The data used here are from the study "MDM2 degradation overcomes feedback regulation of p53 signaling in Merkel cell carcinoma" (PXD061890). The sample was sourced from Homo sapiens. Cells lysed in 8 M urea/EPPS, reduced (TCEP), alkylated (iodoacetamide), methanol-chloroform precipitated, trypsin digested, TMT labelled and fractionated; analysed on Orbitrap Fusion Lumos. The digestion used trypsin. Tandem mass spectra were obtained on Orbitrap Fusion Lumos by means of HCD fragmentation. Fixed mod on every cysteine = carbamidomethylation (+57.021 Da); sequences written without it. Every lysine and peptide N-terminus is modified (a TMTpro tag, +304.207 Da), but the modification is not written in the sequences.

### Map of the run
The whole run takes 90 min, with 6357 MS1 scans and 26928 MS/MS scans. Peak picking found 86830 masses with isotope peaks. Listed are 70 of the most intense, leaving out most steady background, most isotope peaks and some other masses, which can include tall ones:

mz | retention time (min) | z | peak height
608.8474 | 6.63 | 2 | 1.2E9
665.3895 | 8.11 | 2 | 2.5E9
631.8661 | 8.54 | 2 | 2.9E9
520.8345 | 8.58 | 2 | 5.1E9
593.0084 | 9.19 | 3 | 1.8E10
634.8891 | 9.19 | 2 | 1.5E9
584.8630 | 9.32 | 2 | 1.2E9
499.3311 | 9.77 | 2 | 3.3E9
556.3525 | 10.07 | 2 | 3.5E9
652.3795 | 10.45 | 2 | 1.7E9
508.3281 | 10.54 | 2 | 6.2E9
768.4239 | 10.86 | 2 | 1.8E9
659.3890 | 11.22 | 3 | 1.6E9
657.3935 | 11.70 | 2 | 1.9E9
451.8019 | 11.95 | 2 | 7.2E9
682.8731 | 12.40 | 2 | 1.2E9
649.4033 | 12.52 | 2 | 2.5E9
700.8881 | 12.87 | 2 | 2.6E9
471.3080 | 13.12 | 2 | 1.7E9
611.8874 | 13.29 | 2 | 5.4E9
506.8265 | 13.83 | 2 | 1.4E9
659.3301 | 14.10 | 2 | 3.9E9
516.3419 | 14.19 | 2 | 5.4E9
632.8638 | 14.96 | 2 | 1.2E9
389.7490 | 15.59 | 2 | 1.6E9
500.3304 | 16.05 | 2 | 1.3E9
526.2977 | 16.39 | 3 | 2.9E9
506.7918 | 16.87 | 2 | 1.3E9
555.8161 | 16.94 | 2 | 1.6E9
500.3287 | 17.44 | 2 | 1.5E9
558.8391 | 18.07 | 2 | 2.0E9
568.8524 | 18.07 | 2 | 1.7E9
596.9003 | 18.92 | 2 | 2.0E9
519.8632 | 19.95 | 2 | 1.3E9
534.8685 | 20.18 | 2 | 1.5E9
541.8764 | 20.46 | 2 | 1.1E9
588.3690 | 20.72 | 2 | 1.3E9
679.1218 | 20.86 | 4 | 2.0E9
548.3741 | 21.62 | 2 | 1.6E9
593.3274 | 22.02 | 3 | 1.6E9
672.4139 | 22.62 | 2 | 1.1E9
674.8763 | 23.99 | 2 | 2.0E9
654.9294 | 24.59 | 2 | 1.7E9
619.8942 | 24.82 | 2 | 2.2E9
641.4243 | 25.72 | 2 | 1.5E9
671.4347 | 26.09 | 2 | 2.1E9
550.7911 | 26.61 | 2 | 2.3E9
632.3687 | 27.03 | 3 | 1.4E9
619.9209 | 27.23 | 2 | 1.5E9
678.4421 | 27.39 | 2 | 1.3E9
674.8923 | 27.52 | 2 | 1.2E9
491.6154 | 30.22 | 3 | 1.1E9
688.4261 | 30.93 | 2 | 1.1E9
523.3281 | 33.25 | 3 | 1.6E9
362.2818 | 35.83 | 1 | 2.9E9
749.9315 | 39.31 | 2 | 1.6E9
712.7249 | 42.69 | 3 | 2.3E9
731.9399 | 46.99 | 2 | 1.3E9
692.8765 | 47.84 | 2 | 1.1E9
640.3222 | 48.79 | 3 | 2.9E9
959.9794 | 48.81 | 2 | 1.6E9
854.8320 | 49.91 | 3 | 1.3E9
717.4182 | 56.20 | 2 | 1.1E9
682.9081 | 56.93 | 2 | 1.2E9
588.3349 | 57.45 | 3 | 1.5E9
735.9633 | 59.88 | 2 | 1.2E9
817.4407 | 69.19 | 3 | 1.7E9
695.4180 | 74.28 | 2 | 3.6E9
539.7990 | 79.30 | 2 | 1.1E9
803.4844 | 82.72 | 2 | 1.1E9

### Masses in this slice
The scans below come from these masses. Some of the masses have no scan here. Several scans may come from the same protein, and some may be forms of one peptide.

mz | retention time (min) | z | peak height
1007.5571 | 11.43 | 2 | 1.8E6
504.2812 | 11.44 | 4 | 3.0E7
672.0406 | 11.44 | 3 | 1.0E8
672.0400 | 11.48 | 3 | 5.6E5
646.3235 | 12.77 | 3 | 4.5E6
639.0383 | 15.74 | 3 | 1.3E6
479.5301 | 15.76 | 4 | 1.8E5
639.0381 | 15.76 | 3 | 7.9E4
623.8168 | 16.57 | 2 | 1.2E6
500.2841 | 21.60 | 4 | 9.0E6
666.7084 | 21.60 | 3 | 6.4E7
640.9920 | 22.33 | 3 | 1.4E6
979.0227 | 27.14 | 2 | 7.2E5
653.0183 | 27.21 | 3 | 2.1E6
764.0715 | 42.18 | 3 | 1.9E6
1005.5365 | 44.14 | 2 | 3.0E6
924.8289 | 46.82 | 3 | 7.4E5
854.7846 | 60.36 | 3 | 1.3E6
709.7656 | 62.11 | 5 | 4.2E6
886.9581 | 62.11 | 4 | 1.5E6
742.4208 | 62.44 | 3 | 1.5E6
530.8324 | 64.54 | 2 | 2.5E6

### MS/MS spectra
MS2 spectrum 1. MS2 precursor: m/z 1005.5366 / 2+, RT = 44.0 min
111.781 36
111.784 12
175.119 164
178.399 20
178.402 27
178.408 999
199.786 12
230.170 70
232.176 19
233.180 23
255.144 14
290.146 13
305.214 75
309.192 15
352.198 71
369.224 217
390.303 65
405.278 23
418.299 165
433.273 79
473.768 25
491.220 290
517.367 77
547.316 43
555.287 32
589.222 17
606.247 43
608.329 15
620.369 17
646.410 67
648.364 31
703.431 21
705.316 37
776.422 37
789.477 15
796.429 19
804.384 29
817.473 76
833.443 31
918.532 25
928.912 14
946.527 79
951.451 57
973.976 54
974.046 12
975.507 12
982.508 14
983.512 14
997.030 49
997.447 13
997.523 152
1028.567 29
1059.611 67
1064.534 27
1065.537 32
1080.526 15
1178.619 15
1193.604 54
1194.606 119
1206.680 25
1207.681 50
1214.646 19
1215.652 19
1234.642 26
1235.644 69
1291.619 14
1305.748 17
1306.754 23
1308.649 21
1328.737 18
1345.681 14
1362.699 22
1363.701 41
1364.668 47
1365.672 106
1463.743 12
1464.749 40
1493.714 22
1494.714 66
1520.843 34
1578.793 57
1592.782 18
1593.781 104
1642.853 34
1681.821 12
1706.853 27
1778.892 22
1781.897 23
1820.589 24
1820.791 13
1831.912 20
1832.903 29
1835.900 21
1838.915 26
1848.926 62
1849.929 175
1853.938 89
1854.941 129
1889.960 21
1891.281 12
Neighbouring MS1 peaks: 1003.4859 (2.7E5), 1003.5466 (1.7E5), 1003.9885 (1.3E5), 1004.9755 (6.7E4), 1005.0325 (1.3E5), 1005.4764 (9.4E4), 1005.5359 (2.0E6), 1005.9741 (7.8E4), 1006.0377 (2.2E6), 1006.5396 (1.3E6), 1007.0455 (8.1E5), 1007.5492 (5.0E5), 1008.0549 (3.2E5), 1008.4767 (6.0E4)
Ions assigned:
175.119,y(1)
369.224,y(3)
555.287,y(5)
796.429,y(7)
982.508,y(8)
1193.604,y(10)
1364.668,y(12)
1493.714,y(13)
1592.782,y(14)
418.299,b(1)
517.367,b(2)
646.410,b(3)
703.431,b(4)
817.473,b(5)
1028.567,b(7)
1214.646,b(8)
255.144,y(2)-NH3
352.198,y(3)-NH3
390.303,a(1)
789.477,a(5)
997.030,prec-NH3²⁺
305.214,cleaved tag
983.512,y(8) iso1
1215.652,b(8) iso1
Proposed sequence: LVEGNPNWLQGEPPR
How sure: confident
Source protein: Nuclear receptor-interacting protein 2 (NRIP2, Q9BQI9)

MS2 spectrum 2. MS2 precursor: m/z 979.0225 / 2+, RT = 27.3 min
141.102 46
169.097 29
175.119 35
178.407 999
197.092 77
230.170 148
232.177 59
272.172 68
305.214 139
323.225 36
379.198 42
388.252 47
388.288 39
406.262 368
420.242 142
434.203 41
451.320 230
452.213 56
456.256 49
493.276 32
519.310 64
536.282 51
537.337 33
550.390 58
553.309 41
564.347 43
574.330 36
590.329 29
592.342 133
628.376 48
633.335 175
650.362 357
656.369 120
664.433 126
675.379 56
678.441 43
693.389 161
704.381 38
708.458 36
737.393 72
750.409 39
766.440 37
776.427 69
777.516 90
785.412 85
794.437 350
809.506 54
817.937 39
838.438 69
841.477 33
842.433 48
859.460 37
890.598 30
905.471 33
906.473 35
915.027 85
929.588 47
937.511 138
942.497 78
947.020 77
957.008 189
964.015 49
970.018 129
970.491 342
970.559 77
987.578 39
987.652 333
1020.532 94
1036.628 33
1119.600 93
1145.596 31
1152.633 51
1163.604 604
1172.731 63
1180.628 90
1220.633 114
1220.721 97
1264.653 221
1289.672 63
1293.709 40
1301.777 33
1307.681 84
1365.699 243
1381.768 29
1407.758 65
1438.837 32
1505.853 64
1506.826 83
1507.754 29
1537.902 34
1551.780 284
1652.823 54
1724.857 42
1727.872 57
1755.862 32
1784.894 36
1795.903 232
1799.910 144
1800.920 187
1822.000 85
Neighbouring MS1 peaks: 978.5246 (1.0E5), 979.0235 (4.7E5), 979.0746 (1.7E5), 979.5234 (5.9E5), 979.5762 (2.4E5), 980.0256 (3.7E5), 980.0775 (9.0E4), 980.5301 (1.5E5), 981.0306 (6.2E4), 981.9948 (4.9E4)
Ions assigned:
175.119,y(1)
272.172,y(2)
456.256,y(4)
553.309,y(5)
650.362,y(6)
737.393,y(7)
838.438,y(8)
937.511,y(9)
1163.604,y(11)
1264.653,y(12)
1365.699,y(13)
1551.780,y(14)
406.262,b(1)
592.342,b(2)
693.389,b(3)
794.437,b(4)
1020.532,b(6)
1119.600,b(7)
1307.681,b(9)
536.282,y(5)-NH3
633.335,y(6)-NH3
1145.596,y(11)-H2O
574.330,b(2)-H2O
675.379,b(3)-H2O
776.427,b(4)-H2O
1289.672,b(9)-H2O
564.347,a(2)
766.440,a(4)
970.018,prec-H2O²⁺
379.198,internal SPPP
305.214,cleaved tag
Proposed sequence: TWTTPEVTSPPPSPR
How sure: confident
Source protein: Rab9 effector protein with kelch motifs (RABEPK, Q7Z6M1)

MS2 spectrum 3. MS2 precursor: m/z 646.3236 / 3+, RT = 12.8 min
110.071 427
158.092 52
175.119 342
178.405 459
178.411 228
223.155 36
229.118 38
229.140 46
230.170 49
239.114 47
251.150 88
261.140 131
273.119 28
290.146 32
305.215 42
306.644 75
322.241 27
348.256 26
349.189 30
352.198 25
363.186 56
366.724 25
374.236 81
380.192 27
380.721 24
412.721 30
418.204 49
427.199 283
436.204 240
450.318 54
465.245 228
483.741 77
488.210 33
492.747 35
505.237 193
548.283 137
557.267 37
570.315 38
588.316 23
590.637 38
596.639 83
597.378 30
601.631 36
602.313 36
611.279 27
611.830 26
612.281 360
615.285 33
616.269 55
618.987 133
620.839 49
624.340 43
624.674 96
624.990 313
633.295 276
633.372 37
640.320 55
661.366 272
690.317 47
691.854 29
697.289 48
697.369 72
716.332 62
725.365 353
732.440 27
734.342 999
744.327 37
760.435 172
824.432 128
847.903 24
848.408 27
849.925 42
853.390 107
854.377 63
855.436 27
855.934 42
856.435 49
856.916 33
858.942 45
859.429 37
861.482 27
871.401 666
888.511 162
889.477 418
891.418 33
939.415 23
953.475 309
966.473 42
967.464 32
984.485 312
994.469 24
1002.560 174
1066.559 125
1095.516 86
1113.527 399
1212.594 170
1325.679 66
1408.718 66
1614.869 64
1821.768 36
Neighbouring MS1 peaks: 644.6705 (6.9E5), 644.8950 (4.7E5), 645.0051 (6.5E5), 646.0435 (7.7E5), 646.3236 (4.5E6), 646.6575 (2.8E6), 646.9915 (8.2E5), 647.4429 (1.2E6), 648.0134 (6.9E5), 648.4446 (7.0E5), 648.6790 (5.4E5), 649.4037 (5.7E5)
Ions assigned:
175.119,y(1)
290.146,y(2)
418.204,y(3)
505.237,y(4)
633.295,y(5)
734.342,y(6)
871.401,y(7)
436.204,y(7)²⁺
984.485,y(8)
492.747,y(8)²⁺
1113.527,y(9)
557.267,y(9)²⁺
1212.594,y(10)
1325.679,y(11)
465.245,b(1)
612.281,b(2)
725.365,b(3)
824.432,b(4)
953.475,b(5)
1066.559,b(6)
602.313,b(7)²⁺
158.092,y(1)-NH3
273.119,y(2)-NH3
488.210,y(4)-NH3
615.285,y(5)-H2O
616.269,y(5)-NH3
716.332,y(6)-H2O
853.390,y(7)-H2O
854.377,y(7)-NH3
427.199,y(7)-H2O²⁺
966.473,y(8)-H2O
967.464,y(8)-NH3
483.741,y(8)-H2O²⁺
1095.516,y(9)-H2O
1408.718,y(12)-CH4SO
548.283,b(2)-CH4SO
661.366,b(3)-CH4SO
760.435,b(4)-CH4SO
889.477,b(5)-CH4SO
1002.560,b(6)-CH4SO
697.369,a(3)
624.990,prec-CH4SO³⁺
640.320,prec-H2O³⁺
223.155,internal LH-CO
229.118,internal VE
239.114,internal HT
251.150,internal LH
352.198,internal LHT
380.192,internal ELH
110.071,imm H
305.215,cleaved tag
Proposed sequence: CM[Oxidation]LVELHTQSQDR
How sure: confident
Source protein: Histone acetyltransferase p300 (EP300, Q09472)

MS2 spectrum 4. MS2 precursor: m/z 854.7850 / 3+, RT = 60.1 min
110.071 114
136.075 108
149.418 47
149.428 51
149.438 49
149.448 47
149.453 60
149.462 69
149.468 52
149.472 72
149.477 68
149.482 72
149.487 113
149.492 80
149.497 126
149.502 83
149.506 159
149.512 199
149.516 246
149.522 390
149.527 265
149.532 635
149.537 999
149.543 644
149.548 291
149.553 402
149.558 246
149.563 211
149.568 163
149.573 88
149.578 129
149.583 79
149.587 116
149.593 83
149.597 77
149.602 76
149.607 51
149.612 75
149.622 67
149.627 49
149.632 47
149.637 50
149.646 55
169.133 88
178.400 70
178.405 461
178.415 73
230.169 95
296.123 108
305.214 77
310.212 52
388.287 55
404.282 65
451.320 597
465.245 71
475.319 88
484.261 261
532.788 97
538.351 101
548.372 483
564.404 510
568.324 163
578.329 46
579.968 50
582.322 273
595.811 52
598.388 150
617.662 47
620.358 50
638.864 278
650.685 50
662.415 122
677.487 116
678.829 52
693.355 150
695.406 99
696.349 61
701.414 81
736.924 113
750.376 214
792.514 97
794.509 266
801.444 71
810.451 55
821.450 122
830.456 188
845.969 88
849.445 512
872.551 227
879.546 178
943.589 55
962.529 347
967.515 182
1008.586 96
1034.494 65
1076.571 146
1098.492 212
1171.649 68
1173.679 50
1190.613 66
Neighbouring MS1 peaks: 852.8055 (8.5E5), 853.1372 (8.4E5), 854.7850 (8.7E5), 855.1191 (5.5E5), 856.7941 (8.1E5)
Ions assigned:
451.320,y(1)
564.404,y(2)
677.487,y(3)
792.514,y(4)
879.546,y(5)
1008.586,y(6)
1171.649,y(7)
465.245,b(1)
578.329,b(2)
693.355,b(3)
750.376,b(4)
849.445,b(5)
962.529,b(6)
1076.571,b(7)
1190.613,b(8)
821.450,a(5)
136.075,imm Y
305.214,cleaved tag
Proposed sequence: CLDGVLNNNSYESDILK
How sure: confident
Source protein: E3 ubiquitin-protein ligase CHFR (CHFR, Q96EP1)

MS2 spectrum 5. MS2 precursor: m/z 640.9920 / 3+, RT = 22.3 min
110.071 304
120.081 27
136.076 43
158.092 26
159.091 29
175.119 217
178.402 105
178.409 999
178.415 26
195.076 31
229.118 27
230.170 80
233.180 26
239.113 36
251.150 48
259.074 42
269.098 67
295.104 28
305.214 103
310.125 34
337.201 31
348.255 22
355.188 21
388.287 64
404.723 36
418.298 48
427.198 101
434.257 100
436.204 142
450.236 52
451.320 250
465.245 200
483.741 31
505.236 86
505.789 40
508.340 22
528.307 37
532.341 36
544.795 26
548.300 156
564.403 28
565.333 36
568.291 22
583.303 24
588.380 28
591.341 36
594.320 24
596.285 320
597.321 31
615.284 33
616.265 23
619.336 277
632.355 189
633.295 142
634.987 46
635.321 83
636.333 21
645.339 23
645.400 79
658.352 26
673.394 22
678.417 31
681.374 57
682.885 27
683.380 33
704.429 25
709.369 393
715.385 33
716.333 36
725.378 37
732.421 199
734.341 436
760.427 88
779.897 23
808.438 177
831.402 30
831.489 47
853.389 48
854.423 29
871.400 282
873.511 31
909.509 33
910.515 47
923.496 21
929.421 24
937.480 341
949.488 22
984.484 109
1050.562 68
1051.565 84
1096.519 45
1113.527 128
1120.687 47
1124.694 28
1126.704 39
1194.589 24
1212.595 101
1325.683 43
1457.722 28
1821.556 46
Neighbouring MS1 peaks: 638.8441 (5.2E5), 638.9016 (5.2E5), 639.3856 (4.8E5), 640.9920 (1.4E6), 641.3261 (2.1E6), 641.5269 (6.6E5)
Compared with scan 3, this peptide measures about 15.99 Da lighter. Recurring here: scan 3's y(5), y(6), y(7), y(7)²⁺, y(8), y(9), y(10) and y(11). Moved by the same mass: scan 3's b(2) to 596.285, b(3) to 709.369, b(4) to 808.438, b(5) to 937.480, b(6) to 1050.562.
Ions assigned:
175.119,y(1)
505.236,y(4)
633.295,y(5)
734.341,y(6)
871.400,y(7)
436.204,y(7)²⁺
984.484,y(8)
1113.527,y(9)
1212.595,y(10)
1325.683,y(11)
465.245,b(1)
596.285,b(2)
709.369,b(3)
808.438,b(4)
937.480,b(5)
1050.562,b(6)
594.320,b(7)²⁺
158.092,y(1)-NH3
615.284,y(5)-H2O
616.265,y(5)-NH3
716.333,y(6)-H2O
853.389,y(7)-H2O
427.198,y(7)-H2O²⁺
483.741,y(8)-H2O²⁺
1194.589,y(10)-H2O
568.291,a(2)
681.374,a(3)
634.987,prec-H2O³⁺
635.321,prec-NH3³⁺
229.118,internal VE
239.113,internal HT
251.150,internal LH
110.071,imm H
305.214,cleaved tag
1051.565,b(6) iso1
Proposed sequence: CMLVELHTQSQDR
How sure: confident
Source protein: Histone acetyltransferase p300 (EP300, Q09472)

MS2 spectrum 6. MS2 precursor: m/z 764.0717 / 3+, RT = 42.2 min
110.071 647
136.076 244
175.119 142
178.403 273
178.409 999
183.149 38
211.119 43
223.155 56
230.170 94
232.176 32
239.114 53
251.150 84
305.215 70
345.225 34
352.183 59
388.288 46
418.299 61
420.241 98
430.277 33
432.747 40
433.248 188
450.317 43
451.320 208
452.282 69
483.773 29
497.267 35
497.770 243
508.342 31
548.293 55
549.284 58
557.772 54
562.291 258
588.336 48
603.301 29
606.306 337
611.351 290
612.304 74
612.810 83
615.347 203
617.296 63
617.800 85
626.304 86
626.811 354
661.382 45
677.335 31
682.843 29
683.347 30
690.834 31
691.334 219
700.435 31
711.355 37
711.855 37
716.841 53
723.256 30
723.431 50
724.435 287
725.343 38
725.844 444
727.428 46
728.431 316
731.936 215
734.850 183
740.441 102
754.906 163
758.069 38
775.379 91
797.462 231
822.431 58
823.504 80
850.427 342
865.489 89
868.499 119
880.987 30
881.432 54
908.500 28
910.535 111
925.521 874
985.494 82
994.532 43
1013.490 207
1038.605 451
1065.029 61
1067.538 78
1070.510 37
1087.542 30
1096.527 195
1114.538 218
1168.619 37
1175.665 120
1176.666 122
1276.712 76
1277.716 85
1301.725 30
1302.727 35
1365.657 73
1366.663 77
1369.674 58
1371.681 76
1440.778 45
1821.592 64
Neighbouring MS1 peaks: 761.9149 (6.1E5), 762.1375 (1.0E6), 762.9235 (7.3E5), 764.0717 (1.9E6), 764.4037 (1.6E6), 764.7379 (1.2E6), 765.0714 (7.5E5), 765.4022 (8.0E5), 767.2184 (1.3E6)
Ions assigned:
175.119,y(1)
430.277,y(4)
740.441,y(7)
797.462,y(8)
868.499,y(9)
925.521,y(10)
1038.605,y(11)
1175.665,y(12)
588.336,y(12)²⁺
1276.712,y(13)
420.241,b(1)
549.284,b(2)
606.306,b(3)
850.427,b(5)
1013.490,b(6)
1114.538,b(7)
626.304,b(8)²⁺
682.843,b(9)²⁺
711.355,b(10)²⁺
775.379,b(12)²⁺
908.500,y(10)-NH3
1096.527,b(7)-H2O
617.296,b(8)-H2O²⁺
822.431,a(5)
985.494,a(6)
110.071,imm H
136.076,imm Y
305.215,cleaved tag
617.800,b(8)-H2O²⁺ iso1
626.811,b(8)²⁺ iso1
683.347,b(9)²⁺ iso1
711.855,b(10)²⁺ iso1
1176.666,y(12) iso1
1277.716,y(13) iso1
Proposed sequence: DEGPFYTHLGAGPNVAAIR isolated at M+1
How sure: confident
Source protein: Methylcytosine dioxygenase TET2 (TET2, Q6N021)

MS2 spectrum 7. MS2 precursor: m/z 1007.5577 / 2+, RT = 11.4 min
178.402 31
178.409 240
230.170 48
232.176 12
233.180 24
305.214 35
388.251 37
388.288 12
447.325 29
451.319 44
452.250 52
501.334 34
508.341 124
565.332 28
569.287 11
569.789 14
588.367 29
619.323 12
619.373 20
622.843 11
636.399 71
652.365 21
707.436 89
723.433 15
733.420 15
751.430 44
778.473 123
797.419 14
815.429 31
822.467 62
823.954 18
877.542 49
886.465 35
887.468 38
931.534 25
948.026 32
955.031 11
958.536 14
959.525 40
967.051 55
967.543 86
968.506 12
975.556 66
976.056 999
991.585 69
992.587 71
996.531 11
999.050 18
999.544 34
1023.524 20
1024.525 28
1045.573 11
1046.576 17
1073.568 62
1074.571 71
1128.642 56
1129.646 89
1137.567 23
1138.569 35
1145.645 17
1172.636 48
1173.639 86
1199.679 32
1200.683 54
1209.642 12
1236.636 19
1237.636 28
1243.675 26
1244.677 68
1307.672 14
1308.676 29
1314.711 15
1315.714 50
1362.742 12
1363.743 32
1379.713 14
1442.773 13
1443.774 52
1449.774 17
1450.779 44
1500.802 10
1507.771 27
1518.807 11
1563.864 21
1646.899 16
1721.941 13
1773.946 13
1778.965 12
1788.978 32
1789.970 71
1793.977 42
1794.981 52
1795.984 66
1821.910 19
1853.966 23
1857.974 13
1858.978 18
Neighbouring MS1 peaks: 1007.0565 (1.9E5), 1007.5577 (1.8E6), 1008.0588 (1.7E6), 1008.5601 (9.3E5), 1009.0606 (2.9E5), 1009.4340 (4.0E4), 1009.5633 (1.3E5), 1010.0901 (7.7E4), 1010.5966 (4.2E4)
Ions assigned:
451.319,y(1)
508.341,y(2)
636.399,y(3)
707.436,y(4)
778.473,y(5)
877.542,y(6)
991.585,y(7)
1128.642,y(8)
1199.679,y(9)
1362.742,y(10)
1449.774,y(11)
452.250,b(1)
565.332,b(2)
652.365,b(3)
815.429,b(4)
886.465,b(5)
1023.524,b(6)
1137.567,b(7)
569.287,b(7)²⁺
1236.636,b(8)
1307.672,b(9)
619.373,y(3)-NH3
501.334,b(2)-CH4SO
588.367,b(3)-CH4SO
751.430,b(4)-CH4SO
797.419,b(4)-H2O
822.467,b(5)-CH4SO
959.525,b(6)-CH4SO
1073.568,b(7)-CH4SO
1172.636,b(8)-CH4SO
1243.675,b(9)-CH4SO
1314.711,b(10)-CH4SO
1442.773,b(11)-CH4SO
975.556,prec-CH4SO²⁺
999.050,prec-NH3²⁺
305.214,cleaved tag
569.789,b(7)²⁺ iso1
887.468,b(5) iso1
992.587,y(7) iso1
999.544,prec-NH3²⁺ iso1
1074.571,b(7)-CH4SO iso1
1237.636,b(8) iso1
Proposed sequence: M[Oxidation]ISYAHNVAAQGK
How sure: confident
Source protein: Rab GDP dissociation inhibitor alpha (GDI1, P31150)

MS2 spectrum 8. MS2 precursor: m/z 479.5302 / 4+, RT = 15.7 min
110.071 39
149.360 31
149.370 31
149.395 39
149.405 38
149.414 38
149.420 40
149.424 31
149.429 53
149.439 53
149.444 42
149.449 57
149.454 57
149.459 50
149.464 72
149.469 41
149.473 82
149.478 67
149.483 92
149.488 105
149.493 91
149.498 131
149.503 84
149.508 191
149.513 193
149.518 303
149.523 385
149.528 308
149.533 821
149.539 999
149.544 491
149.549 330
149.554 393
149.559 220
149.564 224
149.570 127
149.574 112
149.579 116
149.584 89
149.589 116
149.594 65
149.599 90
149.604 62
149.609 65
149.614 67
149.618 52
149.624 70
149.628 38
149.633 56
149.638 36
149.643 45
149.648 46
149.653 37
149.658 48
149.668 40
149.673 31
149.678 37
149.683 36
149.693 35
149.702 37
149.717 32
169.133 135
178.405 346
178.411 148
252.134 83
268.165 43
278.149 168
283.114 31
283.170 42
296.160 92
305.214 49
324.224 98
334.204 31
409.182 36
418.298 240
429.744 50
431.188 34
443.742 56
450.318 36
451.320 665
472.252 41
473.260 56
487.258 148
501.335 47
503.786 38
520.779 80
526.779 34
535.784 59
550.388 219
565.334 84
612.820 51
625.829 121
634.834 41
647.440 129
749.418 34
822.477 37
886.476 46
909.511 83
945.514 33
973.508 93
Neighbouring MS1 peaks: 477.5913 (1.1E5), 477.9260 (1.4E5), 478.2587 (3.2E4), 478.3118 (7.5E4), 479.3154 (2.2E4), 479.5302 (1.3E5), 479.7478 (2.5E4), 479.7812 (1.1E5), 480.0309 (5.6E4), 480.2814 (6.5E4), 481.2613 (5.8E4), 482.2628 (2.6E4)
Ions assigned:
451.320,y(1)
550.388,y(2)
647.440,y(3)
324.224,y(3)²⁺
418.298,b(1)
565.334,b(2)
749.418,b(4)
886.476,b(5)
443.742,b(5)²⁺
973.508,b(6)
487.258,b(6)²⁺
535.784,b(7)²⁺
634.834,b(9)²⁺
501.335,b(2)-CH4SO
822.477,b(5)-CH4SO
909.511,b(6)-CH4SO
526.779,b(7)-H2O²⁺
625.829,b(9)-H2O²⁺
945.514,a(6)
110.071,imm H
305.214,cleaved tag
Proposed sequence: LM[Oxidation]PSHSPPTPVK
How sure: confident
Source protein: Uncharacterized protein C6orf136 (C6orf136, Q5SQH8)

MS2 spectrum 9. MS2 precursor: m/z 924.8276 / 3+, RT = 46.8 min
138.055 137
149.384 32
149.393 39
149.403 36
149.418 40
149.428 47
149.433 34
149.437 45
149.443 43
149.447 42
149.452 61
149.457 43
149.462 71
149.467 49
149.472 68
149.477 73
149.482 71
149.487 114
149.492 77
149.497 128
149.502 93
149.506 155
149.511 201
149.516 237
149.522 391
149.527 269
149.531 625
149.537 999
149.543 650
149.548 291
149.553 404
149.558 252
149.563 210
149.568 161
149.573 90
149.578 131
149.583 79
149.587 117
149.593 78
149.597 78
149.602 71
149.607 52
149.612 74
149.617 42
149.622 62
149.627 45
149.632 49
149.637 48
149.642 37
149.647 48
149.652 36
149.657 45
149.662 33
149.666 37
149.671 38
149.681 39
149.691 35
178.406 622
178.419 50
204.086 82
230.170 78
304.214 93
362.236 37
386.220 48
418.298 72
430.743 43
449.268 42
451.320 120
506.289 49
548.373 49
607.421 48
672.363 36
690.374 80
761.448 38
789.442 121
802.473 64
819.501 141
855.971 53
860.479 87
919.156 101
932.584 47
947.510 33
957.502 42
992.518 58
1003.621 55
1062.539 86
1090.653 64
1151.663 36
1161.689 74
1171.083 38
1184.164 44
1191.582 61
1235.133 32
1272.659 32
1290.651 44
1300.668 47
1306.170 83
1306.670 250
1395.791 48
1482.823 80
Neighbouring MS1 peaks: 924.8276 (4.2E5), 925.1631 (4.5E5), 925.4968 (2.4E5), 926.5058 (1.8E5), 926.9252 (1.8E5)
Ions assigned:
451.320,y(1)
607.421,y(2)
304.214,y(2)²⁺
819.501,y(4)
932.584,y(5)
1003.621,y(6)
1090.653,y(7)
1161.689,y(8)
1395.791,y(10)
1482.823,y(11)
855.971,y(13)²⁺
992.518,y(16)²⁺
362.236,b(1)
449.268,b(2)
506.289,b(3)
690.374,b(5)
789.442,b(6)
860.479,b(7)
947.510,b(8)
1062.539,b(9)
1191.582,b(10)
1290.651,b(11)
802.473,y(4)-NH3
672.363,b(5)-H2O
761.448,a(6)
919.156,prec-NH3³⁺
Proposed sequence: GSGPSVASDEVSSFASALPDRK
How sure: confident
Source protein: E3 ubiquitin-protein ligase CHFR (CHFR, Q96EP1)

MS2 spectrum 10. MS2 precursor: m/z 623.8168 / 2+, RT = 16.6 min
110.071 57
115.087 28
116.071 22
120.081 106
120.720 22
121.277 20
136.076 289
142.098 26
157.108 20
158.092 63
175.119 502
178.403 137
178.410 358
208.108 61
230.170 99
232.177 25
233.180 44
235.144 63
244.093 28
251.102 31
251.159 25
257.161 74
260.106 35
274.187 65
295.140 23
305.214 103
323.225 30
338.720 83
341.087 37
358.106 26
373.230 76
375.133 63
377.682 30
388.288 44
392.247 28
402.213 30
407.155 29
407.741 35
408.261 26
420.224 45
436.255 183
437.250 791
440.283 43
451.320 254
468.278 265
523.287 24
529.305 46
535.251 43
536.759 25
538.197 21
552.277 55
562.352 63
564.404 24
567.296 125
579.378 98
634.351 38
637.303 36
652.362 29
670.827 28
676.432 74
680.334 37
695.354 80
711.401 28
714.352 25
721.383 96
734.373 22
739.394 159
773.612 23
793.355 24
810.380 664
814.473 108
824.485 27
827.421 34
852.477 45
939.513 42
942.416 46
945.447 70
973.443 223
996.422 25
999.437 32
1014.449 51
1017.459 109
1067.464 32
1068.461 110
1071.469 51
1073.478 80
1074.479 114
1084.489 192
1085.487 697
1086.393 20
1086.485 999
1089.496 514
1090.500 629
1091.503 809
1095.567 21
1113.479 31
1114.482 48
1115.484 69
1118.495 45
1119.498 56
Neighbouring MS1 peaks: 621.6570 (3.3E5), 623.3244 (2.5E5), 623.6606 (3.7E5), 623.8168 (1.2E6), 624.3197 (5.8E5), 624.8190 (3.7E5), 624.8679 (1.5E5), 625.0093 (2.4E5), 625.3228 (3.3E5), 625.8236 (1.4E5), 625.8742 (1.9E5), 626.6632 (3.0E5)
Ions assigned:
175.119,y(1)
274.187,y(2)
437.250,y(3)
552.277,y(4)
680.334,y(5)
436.255,b(1)
567.296,b(2)
695.354,b(3)
810.380,b(4)
973.443,b(5)
157.108,y(1)-H2O
158.092,y(1)-NH3
257.161,y(2)-NH3
420.224,y(3)-NH3
535.251,y(4)-NH3
793.355,b(4)-NH3
408.261,a(1)
945.447,a(5)
375.133,internal MQD
407.155,internal QDY
538.197,internal MQDY
136.076,imm Y
305.214,cleaved tag
Proposed sequence: MMQDYVR
How sure: confident
Source protein: Histone-arginine methyltransferase CARM1 (CARM1, Q86X55)

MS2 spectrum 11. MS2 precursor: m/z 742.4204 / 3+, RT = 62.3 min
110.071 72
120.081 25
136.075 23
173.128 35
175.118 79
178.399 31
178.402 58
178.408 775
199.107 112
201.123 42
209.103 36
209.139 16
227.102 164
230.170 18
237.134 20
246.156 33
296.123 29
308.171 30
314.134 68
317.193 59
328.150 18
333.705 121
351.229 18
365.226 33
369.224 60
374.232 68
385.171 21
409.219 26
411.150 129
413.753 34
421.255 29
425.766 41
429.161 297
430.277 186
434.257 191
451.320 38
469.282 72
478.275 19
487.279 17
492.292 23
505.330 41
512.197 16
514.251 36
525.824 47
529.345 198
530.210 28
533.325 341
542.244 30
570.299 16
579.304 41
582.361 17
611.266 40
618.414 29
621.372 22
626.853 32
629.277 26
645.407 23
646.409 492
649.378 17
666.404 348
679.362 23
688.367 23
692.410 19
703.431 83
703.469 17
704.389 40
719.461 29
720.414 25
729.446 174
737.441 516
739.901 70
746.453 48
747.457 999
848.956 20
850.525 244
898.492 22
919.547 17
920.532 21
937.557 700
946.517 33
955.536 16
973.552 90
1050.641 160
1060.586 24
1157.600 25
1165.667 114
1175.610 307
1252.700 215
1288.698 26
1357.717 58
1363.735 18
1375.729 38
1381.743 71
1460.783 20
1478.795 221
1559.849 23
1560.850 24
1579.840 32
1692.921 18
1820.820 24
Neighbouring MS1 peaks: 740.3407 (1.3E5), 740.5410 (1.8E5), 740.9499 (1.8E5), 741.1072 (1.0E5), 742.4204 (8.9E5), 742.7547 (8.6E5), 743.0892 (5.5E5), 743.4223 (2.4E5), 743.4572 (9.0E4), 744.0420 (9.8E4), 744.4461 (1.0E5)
Ions assigned:
175.118,y(1)
246.156,y(2)
317.193,y(3)
430.277,y(4)
529.345,y(5)
666.404,y(6)
333.705,y(6)²⁺
737.441,y(7)
369.224,y(7)²⁺
850.525,y(8)
425.766,y(8)²⁺
937.557,y(9)
469.282,y(9)²⁺
1050.641,y(10)
525.824,y(10)²⁺
1165.667,y(11)
1252.700,y(12)
626.853,y(12)²⁺
1381.743,y(13)
1478.795,y(14)
739.901,y(14)²⁺
1579.840,y(15)
1692.921,y(16)
434.257,b(1)
533.325,b(2)
646.409,b(3)
747.457,b(4)
973.552,b(6)
1060.586,b(7)
1175.610,b(8)
1288.698,b(9)
1375.729,b(10)
1559.849,b(12)
848.956,b(13)²⁺
898.492,b(14)²⁺
649.378,y(6)-NH3
720.414,y(7)-NH3
919.547,y(9)-H2O
920.532,y(9)-NH3
1363.735,y(13)-H2O
1460.783,y(14)-H2O
729.446,b(4)-H2O
955.536,b(6)-H2O
1157.600,b(8)-H2O
1357.717,b(10)-H2O
505.330,a(2)
618.414,a(3)
719.461,a(4)
173.128,internal IS-CO
199.107,internal TP
201.123,internal IS
209.103,internal AH
209.139,internal HV-CO
227.102,internal PE
237.134,internal HV
296.123,internal PES-H2O
308.171,internal AHV
314.134,internal PES
328.150,internal TPE
409.219,internal SIAH
421.255,internal IAHV
429.161,internal PESD
542.244,internal PESDI
629.277,internal PESDIS
110.071,imm H
1560.850,b(12) iso1
Proposed sequence: EVLTPESDISIAHVLAAR
How sure: confident
Source protein: Protein FAM98C (FAM98C, Q17RN3)

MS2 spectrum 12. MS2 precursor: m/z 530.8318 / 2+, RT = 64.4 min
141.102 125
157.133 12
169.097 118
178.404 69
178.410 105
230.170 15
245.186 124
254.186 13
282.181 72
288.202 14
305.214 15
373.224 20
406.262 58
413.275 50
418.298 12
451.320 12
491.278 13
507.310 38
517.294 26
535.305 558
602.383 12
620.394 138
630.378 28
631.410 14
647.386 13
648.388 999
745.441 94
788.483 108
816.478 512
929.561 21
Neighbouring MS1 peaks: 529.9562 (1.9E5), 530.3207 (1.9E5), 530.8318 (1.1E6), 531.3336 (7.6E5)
Ions assigned:
245.186,y(2)
413.275,y(4)
406.262,b(1)
535.305,b(2)
648.388,b(3)
745.441,b(4)
816.478,b(5)
929.561,b(6)
517.294,b(2)-H2O
630.378,b(3)-H2O
507.310,a(2)
620.394,a(3)
788.483,a(5)
141.102,internal PA-CO
169.097,internal PA
282.181,internal IPA
305.214,cleaved tag
Proposed sequence: TEIPALL
How sure: confident
Source protein: Nuclear receptor-interacting protein 2 (NRIP2, Q9BQI9)

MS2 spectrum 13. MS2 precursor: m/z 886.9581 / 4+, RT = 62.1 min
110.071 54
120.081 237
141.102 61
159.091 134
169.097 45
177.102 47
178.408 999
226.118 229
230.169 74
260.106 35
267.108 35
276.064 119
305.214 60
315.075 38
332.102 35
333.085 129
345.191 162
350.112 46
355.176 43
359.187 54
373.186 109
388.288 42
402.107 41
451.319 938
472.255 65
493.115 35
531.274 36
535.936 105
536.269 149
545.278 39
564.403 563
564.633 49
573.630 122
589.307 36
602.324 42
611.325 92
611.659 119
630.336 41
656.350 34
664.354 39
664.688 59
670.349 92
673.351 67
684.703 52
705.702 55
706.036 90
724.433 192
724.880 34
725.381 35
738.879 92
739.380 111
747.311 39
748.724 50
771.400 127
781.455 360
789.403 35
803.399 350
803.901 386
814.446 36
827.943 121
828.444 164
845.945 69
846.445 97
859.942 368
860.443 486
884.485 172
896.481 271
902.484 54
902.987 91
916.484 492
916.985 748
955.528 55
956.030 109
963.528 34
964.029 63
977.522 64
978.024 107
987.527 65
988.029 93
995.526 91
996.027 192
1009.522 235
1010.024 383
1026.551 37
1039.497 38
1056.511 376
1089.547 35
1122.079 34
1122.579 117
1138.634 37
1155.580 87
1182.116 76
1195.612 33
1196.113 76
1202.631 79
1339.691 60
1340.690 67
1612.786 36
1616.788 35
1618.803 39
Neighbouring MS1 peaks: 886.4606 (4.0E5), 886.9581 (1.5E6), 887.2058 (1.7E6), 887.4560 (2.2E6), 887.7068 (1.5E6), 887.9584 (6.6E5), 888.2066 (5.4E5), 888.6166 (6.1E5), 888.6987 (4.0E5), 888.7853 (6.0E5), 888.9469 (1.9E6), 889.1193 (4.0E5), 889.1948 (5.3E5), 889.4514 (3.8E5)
Ions assigned:
451.319,y(1)
564.403,y(2)
724.433,y(3)
781.455,y(4)
896.481,y(5)
1056.511,y(6)
1155.580,y(7)
589.307,b(2)
359.187,b(3)²⁺
1089.547,b(6)
545.278,b(6)²⁺
1202.631,b(7)
1339.691,b(8)
670.349,b(8)²⁺
738.879,b(9)²⁺
803.399,b(10)²⁺
535.936,b(10)³⁺
859.942,b(11)²⁺
573.630,b(11)³⁺
916.484,b(12)²⁺
611.325,b(12)³⁺
1009.522,b(13)²⁺
673.351,b(13)³⁺
705.702,b(14)³⁺
1122.079,b(16)²⁺
1195.612,b(17)²⁺
536.269,b(6)-H2O²⁺
1138.634,b(7)-CH4SO
141.102,internal PA-CO
169.097,internal PA
226.118,internal PAG
260.106,internal CV
267.108,internal HE
276.064,internal CD
333.085,internal CDG
355.176,internal WPA
373.186,internal PAGF
472.255,internal PAGFV
493.115,internal CDGC
110.071,imm H
120.081,imm F
159.091,imm W
305.214,cleaved tag
611.659,b(12)³⁺ iso1
706.036,b(14)³⁺ iso1
739.380,b(9)²⁺ iso1
803.901,b(10)²⁺ iso1
860.443,b(11)²⁺ iso1
916.985,b(12)²⁺ iso1
1010.024,b(13)²⁺ iso1
1196.113,b(17)²⁺ iso1
1340.690,b(8) iso1
Proposed sequence: M[Oxidation]HQICVLHHEIIWPAGFVCDGCLK
How sure: confident
Source protein: Histone acetyltransferase p300 (EP300, Q09472)

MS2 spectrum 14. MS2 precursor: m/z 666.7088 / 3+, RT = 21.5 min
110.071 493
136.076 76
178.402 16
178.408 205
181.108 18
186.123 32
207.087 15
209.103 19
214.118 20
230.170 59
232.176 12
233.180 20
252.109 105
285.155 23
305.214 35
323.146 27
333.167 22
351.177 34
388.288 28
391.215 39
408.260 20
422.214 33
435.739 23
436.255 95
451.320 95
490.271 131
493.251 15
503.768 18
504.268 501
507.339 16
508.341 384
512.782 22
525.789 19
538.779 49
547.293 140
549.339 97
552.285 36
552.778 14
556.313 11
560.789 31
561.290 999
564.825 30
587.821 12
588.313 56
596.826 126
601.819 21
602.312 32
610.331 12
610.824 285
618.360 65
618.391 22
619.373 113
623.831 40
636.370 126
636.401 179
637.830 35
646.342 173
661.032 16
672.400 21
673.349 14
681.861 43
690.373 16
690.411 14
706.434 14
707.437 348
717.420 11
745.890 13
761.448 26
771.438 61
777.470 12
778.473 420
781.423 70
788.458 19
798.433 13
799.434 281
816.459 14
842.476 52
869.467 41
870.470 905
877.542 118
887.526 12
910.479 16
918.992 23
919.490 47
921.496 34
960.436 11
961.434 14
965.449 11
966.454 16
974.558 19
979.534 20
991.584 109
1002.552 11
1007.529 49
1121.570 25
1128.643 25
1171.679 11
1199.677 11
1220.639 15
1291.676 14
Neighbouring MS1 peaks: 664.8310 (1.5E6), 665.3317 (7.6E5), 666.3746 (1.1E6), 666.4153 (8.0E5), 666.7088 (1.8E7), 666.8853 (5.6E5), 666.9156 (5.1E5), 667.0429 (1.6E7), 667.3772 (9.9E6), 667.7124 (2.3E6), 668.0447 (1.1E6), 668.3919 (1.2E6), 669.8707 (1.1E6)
Relative to scan 7, the neutral mass is about 16.00 Da lighter. The peaks in common include scan 7's y(2), y(3), y(4), y(5), y(6), y(7), y(8) and y(9). Shifted by that mass: scan 7's b(1) to 436.255, b(2) to 549.339, b(3) to 636.370, b(4) to 799.434, b(5) to 870.470.
Ions assigned:
451.320,y(1)
508.341,y(2)
636.401,y(3)
707.437,y(4)
778.473,y(5)
877.542,y(6)
991.584,y(7)
1128.643,y(8)
564.825,y(8)²⁺
1199.677,y(9)
436.255,b(1)
549.339,b(2)
636.370,b(3)
799.434,b(4)
870.470,b(5)
1007.529,b(6)
504.268,b(6)²⁺
1121.570,b(7)
561.290,b(7)²⁺
1220.639,b(8)
610.824,b(8)²⁺
1291.676,b(9)
646.342,b(9)²⁺
681.861,b(10)²⁺
745.890,b(11)²⁺
618.391,y(3)-H2O
619.373,y(3)-NH3
690.411,y(4)-NH3
761.448,y(5)-NH3
974.558,y(7)-NH3
556.313,y(8)-NH3²⁺
618.360,b(3)-H2O
781.423,b(4)-H2O
552.285,b(7)-H2O²⁺
552.778,b(7)-NH3²⁺
601.819,b(8)-H2O²⁺
602.312,b(8)-NH3²⁺
637.830,b(9)-NH3²⁺
673.349,b(10)-NH3²⁺
408.260,a(1)
771.438,a(4)
842.476,a(5)
979.534,a(6)
661.032,prec-NH3³⁺
181.108,internal AH-CO
186.123,internal NV-CO
209.103,internal AH
214.118,internal NV
252.109,internal HN
285.155,internal NVA
323.146,internal AHN
351.177,internal HNV
422.214,internal AHNV
110.071,imm H
136.076,imm Y
305.214,cleaved tag
Proposed sequence: MISYAHNVAAQGK
How sure: confident
Source protein: Rab GDP dissociation inhibitor alpha (GDI1, P31150)

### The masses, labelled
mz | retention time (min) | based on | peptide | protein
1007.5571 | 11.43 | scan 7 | M[Oxidation]ISYAHNVAAQGK | GDI1
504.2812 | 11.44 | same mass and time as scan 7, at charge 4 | M[Oxidation]ISYAHNVAAQGK | GDI1
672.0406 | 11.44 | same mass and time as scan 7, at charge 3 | M[Oxidation]ISYAHNVAAQGK | GDI1
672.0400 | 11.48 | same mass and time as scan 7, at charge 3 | M[Oxidation]ISYAHNVAAQGK | GDI1
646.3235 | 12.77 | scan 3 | CM[Oxidation]LVELHTQSQDR | EP300
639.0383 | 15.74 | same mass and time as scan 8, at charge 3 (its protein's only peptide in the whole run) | LM[Oxidation]PSHSPPTPVK | C6orf136 (rests on one peptide)
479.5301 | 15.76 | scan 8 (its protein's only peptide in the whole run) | LM[Oxidation]PSHSPPTPVK | C6orf136 (rests on one peptide)
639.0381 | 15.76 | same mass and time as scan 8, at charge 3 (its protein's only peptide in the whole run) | LM[Oxidation]PSHSPPTPVK | C6orf136 (rests on one peptide)
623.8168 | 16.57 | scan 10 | MMQDYVR | CARM1
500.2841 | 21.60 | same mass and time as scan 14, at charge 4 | MISYAHNVAAQGK | GDI1
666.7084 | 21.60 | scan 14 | MISYAHNVAAQGK | GDI1
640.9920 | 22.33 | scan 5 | CMLVELHTQSQDR | EP300
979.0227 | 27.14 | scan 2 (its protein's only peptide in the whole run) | TWTTPEVTSPPPSPR | RABEPK (rests on one peptide)
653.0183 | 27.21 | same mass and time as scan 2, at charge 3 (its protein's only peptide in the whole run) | TWTTPEVTSPPPSPR | RABEPK (rests on one peptide)
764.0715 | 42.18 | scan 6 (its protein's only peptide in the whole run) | DEGPFYTHLGAGPNVAAIR isolated at M+1 | TET2 (rests on one peptide)
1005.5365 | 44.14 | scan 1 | LVEGNPNWLQGEPPR | NRIP2
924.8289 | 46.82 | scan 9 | GSGPSVASDEVSSFASALPDRK | CHFR
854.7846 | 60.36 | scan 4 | CLDGVLNNNSYESDILK | CHFR
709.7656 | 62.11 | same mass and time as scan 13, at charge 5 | M[Oxidation]HQICVLHHEIIWPAGFVCDGCLK | EP300
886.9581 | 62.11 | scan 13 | M[Oxidation]HQICVLHHEIIWPAGFVCDGCLK | EP300
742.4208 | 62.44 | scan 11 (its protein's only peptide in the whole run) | EVLTPESDISIAHVLAAR | FAM98C (rests on one peptide)
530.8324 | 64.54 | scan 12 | TEIPALL | NRIP2

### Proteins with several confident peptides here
- Scans 1 and 12: 2 peptides of Nuclear receptor-interacting protein 2 (NRIP2, Q9BQI9). These scans cover residues 124-138 and 155-161 of its 281 residues.
- Scans 3, 5 and 13: 2 peptides of Histone acetyltransferase p300 (EP300, Q09472). These scans cover residues 1254-1277 and 1653-1665 of its 2414 residues.
- Scans 4 and 9: 2 peptides of E3 ubiquitin-protein ligase CHFR (CHFR, Q96EP1). These scans cover residues 217-238 and 545-561 of its 664 residues.